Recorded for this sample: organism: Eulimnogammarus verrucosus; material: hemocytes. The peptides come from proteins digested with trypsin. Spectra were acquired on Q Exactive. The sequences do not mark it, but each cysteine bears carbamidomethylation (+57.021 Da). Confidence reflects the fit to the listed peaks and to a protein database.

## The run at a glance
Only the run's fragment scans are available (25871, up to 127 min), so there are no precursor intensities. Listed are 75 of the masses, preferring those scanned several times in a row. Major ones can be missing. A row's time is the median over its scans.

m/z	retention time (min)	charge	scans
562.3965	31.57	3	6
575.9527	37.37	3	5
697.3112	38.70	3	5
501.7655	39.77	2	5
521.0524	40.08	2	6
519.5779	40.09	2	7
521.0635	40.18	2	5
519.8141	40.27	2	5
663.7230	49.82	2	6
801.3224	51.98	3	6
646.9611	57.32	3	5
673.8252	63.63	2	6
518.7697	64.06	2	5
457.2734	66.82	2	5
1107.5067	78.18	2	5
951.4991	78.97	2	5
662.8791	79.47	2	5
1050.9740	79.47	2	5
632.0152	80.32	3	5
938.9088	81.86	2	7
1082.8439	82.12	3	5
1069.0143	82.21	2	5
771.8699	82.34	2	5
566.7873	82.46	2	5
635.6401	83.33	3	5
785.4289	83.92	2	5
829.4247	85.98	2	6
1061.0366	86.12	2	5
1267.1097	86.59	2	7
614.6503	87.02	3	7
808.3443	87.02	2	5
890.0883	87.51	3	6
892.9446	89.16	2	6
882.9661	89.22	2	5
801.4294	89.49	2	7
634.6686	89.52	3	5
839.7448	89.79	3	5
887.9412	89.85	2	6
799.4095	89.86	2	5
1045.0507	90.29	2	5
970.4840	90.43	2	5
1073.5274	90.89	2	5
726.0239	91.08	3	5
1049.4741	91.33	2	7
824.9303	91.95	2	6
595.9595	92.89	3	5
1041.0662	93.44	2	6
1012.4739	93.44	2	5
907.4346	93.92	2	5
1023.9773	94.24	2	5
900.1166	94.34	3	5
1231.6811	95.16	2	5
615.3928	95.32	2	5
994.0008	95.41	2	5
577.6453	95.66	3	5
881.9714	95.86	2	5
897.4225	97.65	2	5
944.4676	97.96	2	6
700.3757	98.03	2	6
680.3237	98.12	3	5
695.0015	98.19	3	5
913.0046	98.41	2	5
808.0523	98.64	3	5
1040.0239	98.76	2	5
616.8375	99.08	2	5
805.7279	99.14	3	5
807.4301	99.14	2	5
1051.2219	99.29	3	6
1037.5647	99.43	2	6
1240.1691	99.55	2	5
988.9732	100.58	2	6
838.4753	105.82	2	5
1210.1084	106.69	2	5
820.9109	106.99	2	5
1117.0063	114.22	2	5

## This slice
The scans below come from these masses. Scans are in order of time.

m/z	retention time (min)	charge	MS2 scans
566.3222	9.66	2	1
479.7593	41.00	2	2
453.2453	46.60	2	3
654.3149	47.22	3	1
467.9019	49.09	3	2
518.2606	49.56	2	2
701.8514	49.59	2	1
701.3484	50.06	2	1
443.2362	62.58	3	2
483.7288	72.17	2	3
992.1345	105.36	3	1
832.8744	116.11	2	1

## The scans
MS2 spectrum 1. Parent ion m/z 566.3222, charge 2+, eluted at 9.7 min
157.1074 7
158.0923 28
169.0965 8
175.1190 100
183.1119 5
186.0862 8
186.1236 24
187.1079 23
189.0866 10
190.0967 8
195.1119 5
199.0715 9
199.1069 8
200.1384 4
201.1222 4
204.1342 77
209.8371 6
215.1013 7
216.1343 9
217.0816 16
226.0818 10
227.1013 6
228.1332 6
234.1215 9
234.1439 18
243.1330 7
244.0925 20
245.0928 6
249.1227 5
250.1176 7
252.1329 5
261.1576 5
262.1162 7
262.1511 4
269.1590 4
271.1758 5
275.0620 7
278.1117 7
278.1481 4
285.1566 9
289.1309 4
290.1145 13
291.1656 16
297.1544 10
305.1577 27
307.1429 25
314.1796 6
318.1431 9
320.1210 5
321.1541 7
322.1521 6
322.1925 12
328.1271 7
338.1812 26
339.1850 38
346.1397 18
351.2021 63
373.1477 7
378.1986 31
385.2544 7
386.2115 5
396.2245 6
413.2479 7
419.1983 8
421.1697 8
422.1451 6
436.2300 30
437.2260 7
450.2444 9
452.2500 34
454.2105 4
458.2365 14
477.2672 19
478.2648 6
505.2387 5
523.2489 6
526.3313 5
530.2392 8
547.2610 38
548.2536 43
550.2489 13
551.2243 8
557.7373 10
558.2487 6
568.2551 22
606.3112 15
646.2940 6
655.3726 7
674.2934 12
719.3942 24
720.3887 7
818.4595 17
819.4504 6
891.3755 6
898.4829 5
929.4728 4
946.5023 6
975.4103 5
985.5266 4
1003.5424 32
Peptide call: KGQVLEVSGSK [confident]
Identified fragments: 169.0965 -> b2-NH3, 186.1236 -> b2, 216.1343 -> y2-H2O, 234.1439 -> y2, 285.1566 -> internal GQV, 291.1656 -> y3, 297.1544 -> b3-NH3, 314.1796 -> b3, 378.1986 -> y4, 385.2544 -> a4, 396.2245 -> b4-NH3, 413.2479 -> b4, 477.2672 -> y5, 526.3313 -> b5, 606.3112 -> y6, 655.3726 -> b6, 719.3942 -> y7, 818.4595 -> y8, 898.4829 -> b9, 946.5023 -> y9, 985.5266 -> b10, 1003.5424 -> y10

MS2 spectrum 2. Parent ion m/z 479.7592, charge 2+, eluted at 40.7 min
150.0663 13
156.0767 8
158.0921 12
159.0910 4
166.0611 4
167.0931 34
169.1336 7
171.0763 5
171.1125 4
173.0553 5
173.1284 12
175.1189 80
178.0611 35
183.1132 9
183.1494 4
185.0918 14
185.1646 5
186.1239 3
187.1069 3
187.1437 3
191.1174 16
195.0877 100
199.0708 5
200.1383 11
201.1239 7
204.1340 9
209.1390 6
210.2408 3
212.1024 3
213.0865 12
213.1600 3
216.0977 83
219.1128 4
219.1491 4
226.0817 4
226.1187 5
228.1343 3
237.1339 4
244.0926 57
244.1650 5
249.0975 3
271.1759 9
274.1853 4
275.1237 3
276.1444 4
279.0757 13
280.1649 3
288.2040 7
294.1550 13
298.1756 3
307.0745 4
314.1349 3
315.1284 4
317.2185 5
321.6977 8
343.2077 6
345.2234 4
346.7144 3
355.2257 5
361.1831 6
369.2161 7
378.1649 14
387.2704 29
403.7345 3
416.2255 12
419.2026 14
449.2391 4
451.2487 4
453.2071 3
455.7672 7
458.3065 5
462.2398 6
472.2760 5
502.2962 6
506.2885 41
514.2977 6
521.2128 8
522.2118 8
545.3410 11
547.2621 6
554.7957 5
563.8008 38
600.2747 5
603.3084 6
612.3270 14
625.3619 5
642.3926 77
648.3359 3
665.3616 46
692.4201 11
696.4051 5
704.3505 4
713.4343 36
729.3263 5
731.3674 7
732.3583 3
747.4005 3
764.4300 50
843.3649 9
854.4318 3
Peptide call: GHVYDVIR [confident]
Identified fragments: 158.0921 -> y1-NH3, 167.0931 -> a2, 175.1189 -> y1, 195.0877 -> b2, 271.1759 -> y2-NH3, 276.1444 -> b3-H2O, 288.2040 -> y2, 294.1550 -> b3, 378.1649 -> internal VYD, 387.2704 -> y3, 451.2487 -> y7++, 502.2962 -> y4, 648.3359 -> y5-NH3, 665.3616 -> y5, 747.4005 -> y6-NH3, 764.4300 -> y6

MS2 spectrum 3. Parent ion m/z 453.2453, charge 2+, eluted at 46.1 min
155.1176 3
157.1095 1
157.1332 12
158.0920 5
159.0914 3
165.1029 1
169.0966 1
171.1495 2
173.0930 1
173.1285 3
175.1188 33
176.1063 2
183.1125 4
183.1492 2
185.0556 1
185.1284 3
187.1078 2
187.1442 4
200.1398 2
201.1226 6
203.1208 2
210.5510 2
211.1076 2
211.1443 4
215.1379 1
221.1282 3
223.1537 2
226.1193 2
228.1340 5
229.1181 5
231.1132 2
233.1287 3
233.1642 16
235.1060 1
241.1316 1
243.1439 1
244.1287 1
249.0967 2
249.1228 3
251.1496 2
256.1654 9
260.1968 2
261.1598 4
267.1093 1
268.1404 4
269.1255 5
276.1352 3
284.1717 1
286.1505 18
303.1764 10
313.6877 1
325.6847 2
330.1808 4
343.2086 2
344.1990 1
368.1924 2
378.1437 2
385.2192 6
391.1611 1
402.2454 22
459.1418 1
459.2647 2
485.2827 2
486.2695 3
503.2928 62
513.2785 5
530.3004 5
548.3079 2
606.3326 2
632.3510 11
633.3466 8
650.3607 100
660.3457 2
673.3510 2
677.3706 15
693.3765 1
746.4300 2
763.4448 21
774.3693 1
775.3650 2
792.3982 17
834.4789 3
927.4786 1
Peptide call: IDFQVQR [confident]
Identified fragments: 157.1095 -> y1-H2O, 158.0920 -> y1-NH3, 175.1188 -> y1, 201.1226 -> a2, 211.1076 -> b2-H2O, 229.1181 -> b2, 286.1505 -> y2-NH3, 303.1764 -> y2, 385.2192 -> y3-NH3, 391.1611 -> internal DFQ, 402.2454 -> y3, 513.2785 -> y4-NH3, 530.3004 -> y4, 660.3457 -> y5-NH3, 677.3706 -> y5, 775.3650 -> y6-NH3, 792.3982 -> y6

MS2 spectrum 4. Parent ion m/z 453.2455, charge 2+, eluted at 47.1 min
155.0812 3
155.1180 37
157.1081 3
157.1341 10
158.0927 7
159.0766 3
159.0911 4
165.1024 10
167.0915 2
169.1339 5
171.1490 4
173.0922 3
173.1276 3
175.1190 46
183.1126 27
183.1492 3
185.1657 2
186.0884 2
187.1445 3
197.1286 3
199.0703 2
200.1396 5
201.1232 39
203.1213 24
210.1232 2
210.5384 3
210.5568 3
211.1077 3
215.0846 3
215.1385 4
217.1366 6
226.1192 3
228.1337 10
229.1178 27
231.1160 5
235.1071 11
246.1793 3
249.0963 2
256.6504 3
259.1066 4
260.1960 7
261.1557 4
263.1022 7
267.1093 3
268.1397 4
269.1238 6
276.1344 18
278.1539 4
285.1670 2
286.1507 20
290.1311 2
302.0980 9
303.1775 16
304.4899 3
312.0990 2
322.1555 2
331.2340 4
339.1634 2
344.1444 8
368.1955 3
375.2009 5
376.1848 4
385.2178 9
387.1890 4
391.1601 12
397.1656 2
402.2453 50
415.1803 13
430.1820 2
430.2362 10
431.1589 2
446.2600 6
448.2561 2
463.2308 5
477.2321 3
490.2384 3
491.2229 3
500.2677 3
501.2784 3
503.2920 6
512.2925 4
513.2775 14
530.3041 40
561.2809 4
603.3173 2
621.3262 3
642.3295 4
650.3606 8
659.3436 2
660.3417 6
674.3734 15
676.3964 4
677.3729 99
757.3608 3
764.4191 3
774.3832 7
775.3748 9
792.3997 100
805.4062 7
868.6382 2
Same precursor as scan 3. The peaks in common include that scan's b2, y1, y2, y3, y4, y5 and y6.
Peptide call: IDFQVQR [confident]
Identified fragments: 157.1081 -> y1-H2O, 158.0927 -> y1-NH3, 175.1190 -> y1, 200.1396 -> internal QV-CO, 201.1232 -> a2, 211.1077 -> b2-H2O, 228.1337 -> internal QV, 229.1178 -> b2, 235.1071 -> internal DF-CO, 263.1022 -> internal DF, 276.1344 -> internal FQ, 285.1670 -> y2-H2O, 286.1507 -> y2-NH3, 303.1775 -> y2, 375.2009 -> internal FQV, 376.1848 -> b3, 385.2178 -> y3-NH3, 391.1601 -> internal DFQ, 402.2453 -> y3, 512.2925 -> y4-H2O, 513.2775 -> y4-NH3, 530.3041 -> y4, 603.3173 -> b5, 660.3417 -> y5-NH3, 677.3729 -> y5, 774.3832 -> y6-H2O, 775.3748 -> y6-NH3, 792.3997 -> y6

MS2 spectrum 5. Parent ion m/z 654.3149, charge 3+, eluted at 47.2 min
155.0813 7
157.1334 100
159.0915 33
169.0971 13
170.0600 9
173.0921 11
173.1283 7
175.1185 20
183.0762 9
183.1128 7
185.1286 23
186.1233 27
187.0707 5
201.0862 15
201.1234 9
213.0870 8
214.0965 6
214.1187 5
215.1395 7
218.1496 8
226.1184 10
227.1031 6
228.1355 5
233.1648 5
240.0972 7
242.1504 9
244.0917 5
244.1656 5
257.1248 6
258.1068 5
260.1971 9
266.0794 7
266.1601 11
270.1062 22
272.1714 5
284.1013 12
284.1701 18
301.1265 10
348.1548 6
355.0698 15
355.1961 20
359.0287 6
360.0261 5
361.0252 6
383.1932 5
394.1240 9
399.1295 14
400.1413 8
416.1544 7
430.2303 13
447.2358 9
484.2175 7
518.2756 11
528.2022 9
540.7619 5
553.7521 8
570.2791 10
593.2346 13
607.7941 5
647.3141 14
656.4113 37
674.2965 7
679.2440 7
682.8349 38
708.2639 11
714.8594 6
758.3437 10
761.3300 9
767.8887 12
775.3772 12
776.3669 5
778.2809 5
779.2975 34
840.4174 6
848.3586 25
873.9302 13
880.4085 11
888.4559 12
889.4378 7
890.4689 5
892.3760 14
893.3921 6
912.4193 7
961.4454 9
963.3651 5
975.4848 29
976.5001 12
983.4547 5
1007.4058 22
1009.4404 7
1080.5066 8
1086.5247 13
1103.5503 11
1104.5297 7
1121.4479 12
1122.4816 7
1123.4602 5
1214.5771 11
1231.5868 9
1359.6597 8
Peptide call: AIGSGSEGAQQSLQEAYHK [confident]
Identified fragments: 157.1334 -> a2, 185.1286 -> b2, 240.0972 -> internal EGA-H2O, 242.1504 -> b3, 257.1248 -> internal GAQ, 258.1068 -> internal EGA, 266.1601 -> y2-H2O, 284.1701 -> y2, 447.2358 -> y3, 518.2756 -> y4, 607.7941 -> y10-NH3++, 647.3141 -> y5, 758.3437 -> y6-NH3, 775.3772 -> y6, 880.4085 -> y17-NH3++, 888.4559 -> y7, 975.4848 -> y8, 1086.5247 -> y9-NH3, 1103.5503 -> y9, 1214.5771 -> y10-NH3, 1231.5868 -> y10, 1359.6597 -> y12

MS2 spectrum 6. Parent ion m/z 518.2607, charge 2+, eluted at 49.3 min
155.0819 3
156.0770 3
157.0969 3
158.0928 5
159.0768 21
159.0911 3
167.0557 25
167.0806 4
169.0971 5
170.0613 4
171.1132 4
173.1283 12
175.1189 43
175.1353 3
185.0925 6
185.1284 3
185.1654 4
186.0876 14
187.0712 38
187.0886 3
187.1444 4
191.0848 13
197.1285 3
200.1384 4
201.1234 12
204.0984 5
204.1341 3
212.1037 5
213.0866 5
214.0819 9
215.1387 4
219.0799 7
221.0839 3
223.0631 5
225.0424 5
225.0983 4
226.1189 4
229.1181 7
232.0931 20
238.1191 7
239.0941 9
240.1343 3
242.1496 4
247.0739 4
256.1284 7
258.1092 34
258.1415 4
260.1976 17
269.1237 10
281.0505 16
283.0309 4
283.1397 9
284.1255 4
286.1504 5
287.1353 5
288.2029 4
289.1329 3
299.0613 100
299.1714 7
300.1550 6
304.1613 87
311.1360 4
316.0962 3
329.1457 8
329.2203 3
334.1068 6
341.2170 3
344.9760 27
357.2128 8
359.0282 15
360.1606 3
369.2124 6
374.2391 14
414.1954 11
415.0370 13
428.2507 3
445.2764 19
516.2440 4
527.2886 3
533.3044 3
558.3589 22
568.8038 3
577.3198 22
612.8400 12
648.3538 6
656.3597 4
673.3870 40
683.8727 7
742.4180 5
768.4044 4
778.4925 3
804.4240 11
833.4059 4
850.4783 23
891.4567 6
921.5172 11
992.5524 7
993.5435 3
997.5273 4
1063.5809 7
Peptide call: SGSMDLANLK [confident]
Identified fragments: 204.0984 -> a3, 214.0819 -> b3-H2O, 232.0931 -> b3, 260.1976 -> y2, 357.2128 -> y3-NH3, 374.2391 -> y3, 428.2507 -> y4-NH3, 445.2764 -> y4, 558.3589 -> y5, 656.3597 -> y6-NH3, 673.3870 -> y6, 804.4240 -> y7, 891.4567 -> y8

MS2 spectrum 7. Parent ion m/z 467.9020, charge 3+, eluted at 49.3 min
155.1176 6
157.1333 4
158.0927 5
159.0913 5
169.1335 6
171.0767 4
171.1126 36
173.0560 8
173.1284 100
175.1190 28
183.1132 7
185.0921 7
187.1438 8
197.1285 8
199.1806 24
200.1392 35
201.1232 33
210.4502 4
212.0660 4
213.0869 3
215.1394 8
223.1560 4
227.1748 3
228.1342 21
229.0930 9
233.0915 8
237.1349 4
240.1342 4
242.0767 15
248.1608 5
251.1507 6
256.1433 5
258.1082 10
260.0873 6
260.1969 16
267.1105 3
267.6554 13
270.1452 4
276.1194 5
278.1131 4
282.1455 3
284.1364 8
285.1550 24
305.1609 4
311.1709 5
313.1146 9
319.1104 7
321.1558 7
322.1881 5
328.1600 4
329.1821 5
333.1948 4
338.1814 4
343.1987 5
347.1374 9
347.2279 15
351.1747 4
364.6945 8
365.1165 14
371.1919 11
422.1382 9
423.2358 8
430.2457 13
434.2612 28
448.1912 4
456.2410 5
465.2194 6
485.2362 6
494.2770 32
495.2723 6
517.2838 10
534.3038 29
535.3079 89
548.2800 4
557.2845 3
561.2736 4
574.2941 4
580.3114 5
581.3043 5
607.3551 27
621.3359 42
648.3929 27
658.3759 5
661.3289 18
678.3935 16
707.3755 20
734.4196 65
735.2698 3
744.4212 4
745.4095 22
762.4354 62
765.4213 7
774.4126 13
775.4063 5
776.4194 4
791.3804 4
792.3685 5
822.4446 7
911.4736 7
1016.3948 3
Peptide call: YNNVHISGSPWK [fairly confident]
Identified fragments: 159.0913 -> W immonium, 278.1131 -> b2, 333.1948 -> y2, 371.1919 -> b6++, 430.2457 -> y3, 456.2410 -> y8++, 517.2838 -> y4, 574.2941 -> y5, 661.3289 -> y6, 774.4126 -> y7, 911.4736 -> y8

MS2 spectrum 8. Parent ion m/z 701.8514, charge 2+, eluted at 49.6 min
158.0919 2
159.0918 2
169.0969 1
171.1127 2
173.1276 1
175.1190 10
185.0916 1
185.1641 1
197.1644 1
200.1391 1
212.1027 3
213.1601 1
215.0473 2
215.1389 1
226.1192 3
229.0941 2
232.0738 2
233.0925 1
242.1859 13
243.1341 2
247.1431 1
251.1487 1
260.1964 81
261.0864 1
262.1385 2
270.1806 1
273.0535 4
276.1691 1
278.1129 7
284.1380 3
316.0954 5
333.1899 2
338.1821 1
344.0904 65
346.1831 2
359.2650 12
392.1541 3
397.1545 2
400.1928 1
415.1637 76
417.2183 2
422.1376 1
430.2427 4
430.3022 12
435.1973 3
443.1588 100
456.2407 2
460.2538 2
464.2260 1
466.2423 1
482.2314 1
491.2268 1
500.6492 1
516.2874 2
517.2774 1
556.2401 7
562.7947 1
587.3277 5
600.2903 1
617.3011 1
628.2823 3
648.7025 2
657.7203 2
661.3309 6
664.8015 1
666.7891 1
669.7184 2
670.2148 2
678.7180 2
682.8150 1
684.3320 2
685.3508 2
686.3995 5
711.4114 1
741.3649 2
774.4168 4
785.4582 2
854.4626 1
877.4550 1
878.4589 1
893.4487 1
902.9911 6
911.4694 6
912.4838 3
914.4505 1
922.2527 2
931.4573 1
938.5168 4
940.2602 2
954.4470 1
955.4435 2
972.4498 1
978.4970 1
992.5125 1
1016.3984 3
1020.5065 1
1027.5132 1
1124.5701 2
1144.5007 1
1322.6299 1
Peptide call: YNNVHISGSPWK picked at isotope +1 [fairly confident]
Identified fragments: 159.0918 -> W immonium, 261.0864 -> b2-NH3, 278.1129 -> b2, 333.1899 -> y2, 392.1541 -> b3, 430.2427 -> y3, 456.2407 -> y8++, 491.2268 -> b4, 517.2774 -> y4, 562.7947 -> y10++, 600.2903 -> a5, 628.2823 -> b5, 661.3309 -> y6, 741.3649 -> b6, 774.4168 -> y7, 893.4487 -> y8-H2O, 911.4694 -> y8, 954.4470 -> b9-H2O, 955.4435 -> b9-H2O isotope, 972.4498 -> b9, 992.5125 -> y9-H2O, 1124.5701 -> y10

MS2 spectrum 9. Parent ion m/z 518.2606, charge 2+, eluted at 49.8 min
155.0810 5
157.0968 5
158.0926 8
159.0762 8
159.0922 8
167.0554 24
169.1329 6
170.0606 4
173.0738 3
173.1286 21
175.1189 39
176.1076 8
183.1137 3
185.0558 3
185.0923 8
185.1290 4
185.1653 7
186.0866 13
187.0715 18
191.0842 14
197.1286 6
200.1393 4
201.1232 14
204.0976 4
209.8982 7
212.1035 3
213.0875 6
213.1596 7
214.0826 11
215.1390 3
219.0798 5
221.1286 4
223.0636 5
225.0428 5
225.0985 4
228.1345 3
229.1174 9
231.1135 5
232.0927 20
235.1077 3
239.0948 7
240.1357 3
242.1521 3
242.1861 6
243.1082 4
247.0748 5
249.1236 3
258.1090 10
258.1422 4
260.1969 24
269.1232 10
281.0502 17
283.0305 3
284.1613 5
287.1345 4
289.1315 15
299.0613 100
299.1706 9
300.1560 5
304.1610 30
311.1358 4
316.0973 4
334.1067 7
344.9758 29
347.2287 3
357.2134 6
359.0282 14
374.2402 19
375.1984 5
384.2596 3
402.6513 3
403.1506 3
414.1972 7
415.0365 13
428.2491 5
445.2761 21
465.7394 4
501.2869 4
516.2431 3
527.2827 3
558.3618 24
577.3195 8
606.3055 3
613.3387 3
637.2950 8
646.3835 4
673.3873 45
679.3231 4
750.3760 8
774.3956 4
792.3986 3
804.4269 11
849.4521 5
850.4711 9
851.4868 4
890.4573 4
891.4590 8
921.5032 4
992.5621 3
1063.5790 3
The same precursor as scan 6. Shared peaks include that scan's b3, y2, y3, y4, y5, y6, y7 and y8.
Peptide call: SGSMDLANLK [confident]
Identified fragments: 204.0976 -> a3, 214.0826 -> b3-H2O, 232.0927 -> b3, 242.1861 -> y2-H2O, 260.1969 -> y2, 299.1706 -> internal LAN, 300.1560 -> internal DLA, 316.0973 -> internal SMD-H2O, 334.1067 -> internal SMD, 357.2134 -> y3-NH3, 374.2402 -> y3, 414.1972 -> internal DLAN, 428.2491 -> y4-NH3, 445.2761 -> y4, 465.7394 -> y9-H2O++, 558.3618 -> y5, 673.3873 -> y6, 804.4269 -> y7, 891.4590 -> y8

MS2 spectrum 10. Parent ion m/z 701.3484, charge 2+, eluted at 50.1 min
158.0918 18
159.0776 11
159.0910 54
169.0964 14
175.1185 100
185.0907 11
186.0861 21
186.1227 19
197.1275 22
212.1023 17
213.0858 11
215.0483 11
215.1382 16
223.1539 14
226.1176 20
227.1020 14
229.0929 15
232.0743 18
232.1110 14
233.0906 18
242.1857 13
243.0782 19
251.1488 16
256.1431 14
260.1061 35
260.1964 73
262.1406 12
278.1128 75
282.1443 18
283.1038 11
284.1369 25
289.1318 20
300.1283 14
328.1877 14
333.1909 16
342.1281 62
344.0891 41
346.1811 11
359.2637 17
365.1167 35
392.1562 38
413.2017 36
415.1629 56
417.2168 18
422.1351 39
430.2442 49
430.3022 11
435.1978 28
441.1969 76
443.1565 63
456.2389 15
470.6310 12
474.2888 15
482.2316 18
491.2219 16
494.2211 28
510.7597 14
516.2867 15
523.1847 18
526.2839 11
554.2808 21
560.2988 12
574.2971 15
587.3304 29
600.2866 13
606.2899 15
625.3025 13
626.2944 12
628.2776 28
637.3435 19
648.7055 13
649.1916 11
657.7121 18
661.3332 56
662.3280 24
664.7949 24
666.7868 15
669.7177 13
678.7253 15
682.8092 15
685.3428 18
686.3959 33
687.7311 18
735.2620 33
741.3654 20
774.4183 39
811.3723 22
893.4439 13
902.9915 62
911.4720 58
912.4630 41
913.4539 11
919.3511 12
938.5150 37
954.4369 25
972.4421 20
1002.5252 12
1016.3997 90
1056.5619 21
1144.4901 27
The same neutral mass as scan 7, in a different charge state. The peaks in common include scan 7's b2, y2, y3, y5, y6, y7, y8 and y8++.
Peptide call: YNNVHISGSPWK [confident]
Identified fragments: 159.0910 -> W immonium, 278.1128 -> b2, 333.1909 -> y2, 392.1562 -> b3, 430.2442 -> y3, 456.2389 -> y8++, 491.2219 -> b4, 554.2808 -> y10-NH3++, 574.2971 -> y5, 600.2866 -> a5, 628.2776 -> b5, 661.3332 -> y6, 741.3654 -> b6, 774.4183 -> y7, 811.3723 -> b7-NH3, 911.4720 -> y8, 954.4369 -> b9-H2O, 972.4421 -> b9

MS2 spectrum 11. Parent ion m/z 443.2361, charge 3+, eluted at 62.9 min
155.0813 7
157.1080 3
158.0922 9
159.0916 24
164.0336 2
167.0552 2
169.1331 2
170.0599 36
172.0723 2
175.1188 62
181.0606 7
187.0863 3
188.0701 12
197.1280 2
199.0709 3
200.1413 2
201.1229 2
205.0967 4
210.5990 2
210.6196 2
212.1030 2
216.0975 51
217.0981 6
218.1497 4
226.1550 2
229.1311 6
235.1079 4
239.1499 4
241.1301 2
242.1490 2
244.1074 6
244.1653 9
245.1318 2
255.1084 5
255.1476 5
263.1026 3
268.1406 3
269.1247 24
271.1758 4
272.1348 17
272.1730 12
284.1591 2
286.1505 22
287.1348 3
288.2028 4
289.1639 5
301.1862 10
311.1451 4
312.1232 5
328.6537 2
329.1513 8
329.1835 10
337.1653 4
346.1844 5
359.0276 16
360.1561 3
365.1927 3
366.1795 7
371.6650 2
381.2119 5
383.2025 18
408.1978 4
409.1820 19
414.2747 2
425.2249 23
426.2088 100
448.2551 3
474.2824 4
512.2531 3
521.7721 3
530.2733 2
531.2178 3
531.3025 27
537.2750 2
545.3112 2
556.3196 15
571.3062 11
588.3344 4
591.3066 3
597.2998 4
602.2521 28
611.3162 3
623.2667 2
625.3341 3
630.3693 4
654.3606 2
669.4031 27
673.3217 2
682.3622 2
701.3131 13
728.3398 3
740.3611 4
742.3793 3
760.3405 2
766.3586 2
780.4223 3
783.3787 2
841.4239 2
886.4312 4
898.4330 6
Peptide call: WVRPEDMLGPK [leaning]
Identified fragments: 159.0916 -> W immonium, 226.1550 -> y2-H2O, 244.1653 -> y2, 268.1406 -> b2-H2O, 284.1591 -> y3-NH3, 286.1505 -> b2, 301.1862 -> y3, 414.2747 -> y4, 425.2249 -> b3-NH3, 521.7721 -> y9++, 545.3112 -> y5, 571.3062 -> y10++, 766.3586 -> b6-NH3, 783.3787 -> b6, 886.4312 -> y8

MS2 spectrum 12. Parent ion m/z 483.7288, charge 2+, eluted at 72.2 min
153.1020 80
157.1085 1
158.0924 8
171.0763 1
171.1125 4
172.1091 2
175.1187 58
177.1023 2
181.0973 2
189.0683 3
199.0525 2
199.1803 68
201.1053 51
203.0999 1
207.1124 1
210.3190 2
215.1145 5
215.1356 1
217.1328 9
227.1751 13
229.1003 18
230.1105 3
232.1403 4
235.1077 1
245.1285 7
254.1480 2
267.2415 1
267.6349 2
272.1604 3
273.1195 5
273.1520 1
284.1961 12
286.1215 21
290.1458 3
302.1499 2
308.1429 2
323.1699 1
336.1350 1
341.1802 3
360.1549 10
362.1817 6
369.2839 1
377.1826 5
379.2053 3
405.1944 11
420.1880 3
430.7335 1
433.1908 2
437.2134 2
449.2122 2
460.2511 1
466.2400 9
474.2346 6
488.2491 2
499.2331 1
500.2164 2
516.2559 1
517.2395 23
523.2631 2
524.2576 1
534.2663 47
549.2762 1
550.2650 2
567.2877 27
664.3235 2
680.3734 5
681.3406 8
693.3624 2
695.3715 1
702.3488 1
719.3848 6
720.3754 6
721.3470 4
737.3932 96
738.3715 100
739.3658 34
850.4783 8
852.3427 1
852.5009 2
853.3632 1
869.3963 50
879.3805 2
Peptide call: PMGFPFDR [confident]
Identified fragments: 157.1085 -> y1-H2O, 158.0924 -> y1-NH3, 175.1187 -> y1, 189.0683 -> internal MG, 201.1053 -> a2, 217.1328 -> internal FP-CO, 229.1003 -> b2, 245.1285 -> internal FP, 267.6349 -> y4++, 273.1195 -> y2-NH3, 286.1215 -> b3, 290.1458 -> y2, 302.1499 -> internal GFP, 336.1350 -> internal MGF, 360.1549 -> internal PFD, 405.1944 -> a4, 420.1880 -> y3-NH3, 433.1908 -> b4, 437.2134 -> y3, 516.2559 -> y4-H2O, 517.2395 -> y4-NH3, 534.2663 -> y4, 681.3406 -> y5, 869.3963 -> y7

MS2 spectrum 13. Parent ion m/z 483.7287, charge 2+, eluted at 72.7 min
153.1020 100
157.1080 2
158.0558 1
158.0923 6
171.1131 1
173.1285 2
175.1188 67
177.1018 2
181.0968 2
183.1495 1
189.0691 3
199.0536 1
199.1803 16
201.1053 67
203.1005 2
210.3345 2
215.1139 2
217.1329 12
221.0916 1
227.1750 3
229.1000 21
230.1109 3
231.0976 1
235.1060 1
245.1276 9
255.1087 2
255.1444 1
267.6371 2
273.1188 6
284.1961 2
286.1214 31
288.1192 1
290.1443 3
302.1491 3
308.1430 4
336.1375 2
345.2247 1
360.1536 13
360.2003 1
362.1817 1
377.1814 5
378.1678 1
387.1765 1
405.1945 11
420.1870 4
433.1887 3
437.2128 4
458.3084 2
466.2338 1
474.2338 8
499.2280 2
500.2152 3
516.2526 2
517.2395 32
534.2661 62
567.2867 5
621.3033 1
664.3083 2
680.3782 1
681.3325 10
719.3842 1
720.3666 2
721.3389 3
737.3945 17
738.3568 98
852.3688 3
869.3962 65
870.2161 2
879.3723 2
The same precursor as scan 12. Recurring here: that scan's b4, y1, y2, y3, y4, y4++, y5 and y7.
Peptide call: PMGFPFDR [confident]
Identified fragments: 157.1080 -> y1-H2O, 158.0923 -> y1-NH3, 175.1188 -> y1, 189.0691 -> internal MG, 201.1053 -> a2, 217.1329 -> internal FP-CO, 229.1000 -> b2, 245.1276 -> internal FP, 267.6371 -> y4++, 273.1188 -> y2-NH3, 286.1214 -> b3, 290.1443 -> y2, 302.1491 -> internal GFP, 336.1375 -> internal MGF, 360.1536 -> internal PFD, 405.1945 -> a4, 420.1870 -> y3-NH3, 433.1887 -> b4, 437.2128 -> y3, 516.2526 -> y4-H2O, 517.2395 -> y4-NH3, 534.2661 -> y4, 664.3083 -> y5-NH3, 681.3325 -> y5, 738.3568 -> y6, 852.3688 -> y7-NH3, 869.3962 -> y7

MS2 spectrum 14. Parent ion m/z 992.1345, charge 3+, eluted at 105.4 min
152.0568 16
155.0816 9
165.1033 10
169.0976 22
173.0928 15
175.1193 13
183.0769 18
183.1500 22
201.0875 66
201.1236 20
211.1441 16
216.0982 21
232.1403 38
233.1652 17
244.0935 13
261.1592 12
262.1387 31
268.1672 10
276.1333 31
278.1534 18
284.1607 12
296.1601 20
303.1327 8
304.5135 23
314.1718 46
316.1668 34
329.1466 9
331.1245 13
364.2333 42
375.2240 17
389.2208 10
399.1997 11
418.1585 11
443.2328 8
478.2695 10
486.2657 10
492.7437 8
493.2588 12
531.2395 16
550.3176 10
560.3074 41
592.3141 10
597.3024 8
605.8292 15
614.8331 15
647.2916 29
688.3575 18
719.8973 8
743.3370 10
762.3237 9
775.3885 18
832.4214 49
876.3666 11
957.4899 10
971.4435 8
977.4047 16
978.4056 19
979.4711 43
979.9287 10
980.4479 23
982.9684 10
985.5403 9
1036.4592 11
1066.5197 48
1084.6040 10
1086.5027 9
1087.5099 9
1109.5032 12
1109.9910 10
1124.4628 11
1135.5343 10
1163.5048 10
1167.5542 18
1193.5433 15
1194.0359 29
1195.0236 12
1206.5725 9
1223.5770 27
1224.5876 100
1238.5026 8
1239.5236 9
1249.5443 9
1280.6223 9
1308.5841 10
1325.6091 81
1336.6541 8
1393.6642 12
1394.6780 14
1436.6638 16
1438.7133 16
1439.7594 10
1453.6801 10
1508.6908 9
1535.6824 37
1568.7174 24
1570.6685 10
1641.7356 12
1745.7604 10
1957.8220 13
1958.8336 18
Peptide call: EALFQPSFLGMEACGIHETTYNSIMK [fairly confident]
Identified fragments: 173.0928 -> a2, 183.0769 -> b2-H2O, 201.0875 -> b2, 278.1534 -> y2, 296.1601 -> b3-H2O, 314.1718 -> b3, 443.2328 -> b4-H2O, 478.2695 -> y4, 592.3141 -> y5, 971.4435 -> y17++, 1086.5027 -> y9, 1087.5099 -> y9 isotope, 1193.5433 -> y21++, 1194.0359 -> y21++ isotope, 1223.5770 -> y10, 1336.6541 -> y11, 1393.6642 -> y12, 1394.6780 -> y12 isotope, 1535.6824 -> y13-H2O

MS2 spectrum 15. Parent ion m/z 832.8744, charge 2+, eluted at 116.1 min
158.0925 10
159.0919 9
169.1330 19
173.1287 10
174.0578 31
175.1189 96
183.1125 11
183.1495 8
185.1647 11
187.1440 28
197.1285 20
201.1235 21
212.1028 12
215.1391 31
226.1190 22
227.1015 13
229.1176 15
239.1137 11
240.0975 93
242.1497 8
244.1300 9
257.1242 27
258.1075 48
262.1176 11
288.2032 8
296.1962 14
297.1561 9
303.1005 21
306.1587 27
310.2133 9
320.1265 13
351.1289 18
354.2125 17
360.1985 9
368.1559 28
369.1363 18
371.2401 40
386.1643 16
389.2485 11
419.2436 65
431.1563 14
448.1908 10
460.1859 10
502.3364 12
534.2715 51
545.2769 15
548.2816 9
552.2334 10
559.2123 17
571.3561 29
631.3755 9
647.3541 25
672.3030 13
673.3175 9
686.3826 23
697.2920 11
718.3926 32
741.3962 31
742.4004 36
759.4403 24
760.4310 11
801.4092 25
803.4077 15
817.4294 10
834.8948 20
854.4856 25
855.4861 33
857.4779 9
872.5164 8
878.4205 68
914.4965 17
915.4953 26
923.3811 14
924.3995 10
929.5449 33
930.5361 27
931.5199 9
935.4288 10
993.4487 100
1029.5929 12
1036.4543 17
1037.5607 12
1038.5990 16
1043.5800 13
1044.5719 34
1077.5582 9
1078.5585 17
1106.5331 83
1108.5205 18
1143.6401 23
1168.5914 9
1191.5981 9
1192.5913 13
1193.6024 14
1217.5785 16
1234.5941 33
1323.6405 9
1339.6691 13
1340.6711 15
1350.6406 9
Peptide call: (+42.01)-MEQQLDCALDLMR [confident]
Identified fragments: 158.0925 -> y1-NH3, 174.0578 -> b1, 175.1189 -> y1, 303.1005 -> b2, 306.1587 -> y2, 368.1559 -> internal EQQ-H2O, 386.1643 -> internal EQQ, 419.2436 -> y3, 431.1563 -> b3, 460.1859 -> internal LDCA, 534.2715 -> y4, 559.2123 -> b4, 647.3541 -> y5, 672.3030 -> b5, 673.3175 -> y11-NH3++, 718.3926 -> y6, 878.4205 -> y7, 993.4487 -> y8, 1106.5331 -> y9, 1217.5785 -> y10-NH3, 1234.5941 -> y10

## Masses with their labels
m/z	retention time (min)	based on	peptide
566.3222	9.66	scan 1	KGQVLEVSGSK
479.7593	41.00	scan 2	GHVYDVIR
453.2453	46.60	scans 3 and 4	IDFQVQR
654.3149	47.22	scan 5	AIGSGSEGAQQSLQEAYHK
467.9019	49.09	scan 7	YNNVHISGSPWK
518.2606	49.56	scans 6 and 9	SGSMDLANLK
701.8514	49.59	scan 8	YNNVHISGSPWK picked at isotope +1
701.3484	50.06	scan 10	YNNVHISGSPWK
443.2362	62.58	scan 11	WVRPEDMLGPK (uncertain)
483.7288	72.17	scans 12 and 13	PMGFPFDR
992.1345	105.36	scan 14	EALFQPSFLGMEACGIHETTYNSIMK
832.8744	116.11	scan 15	(+42.01)-MEQQLDCALDLMR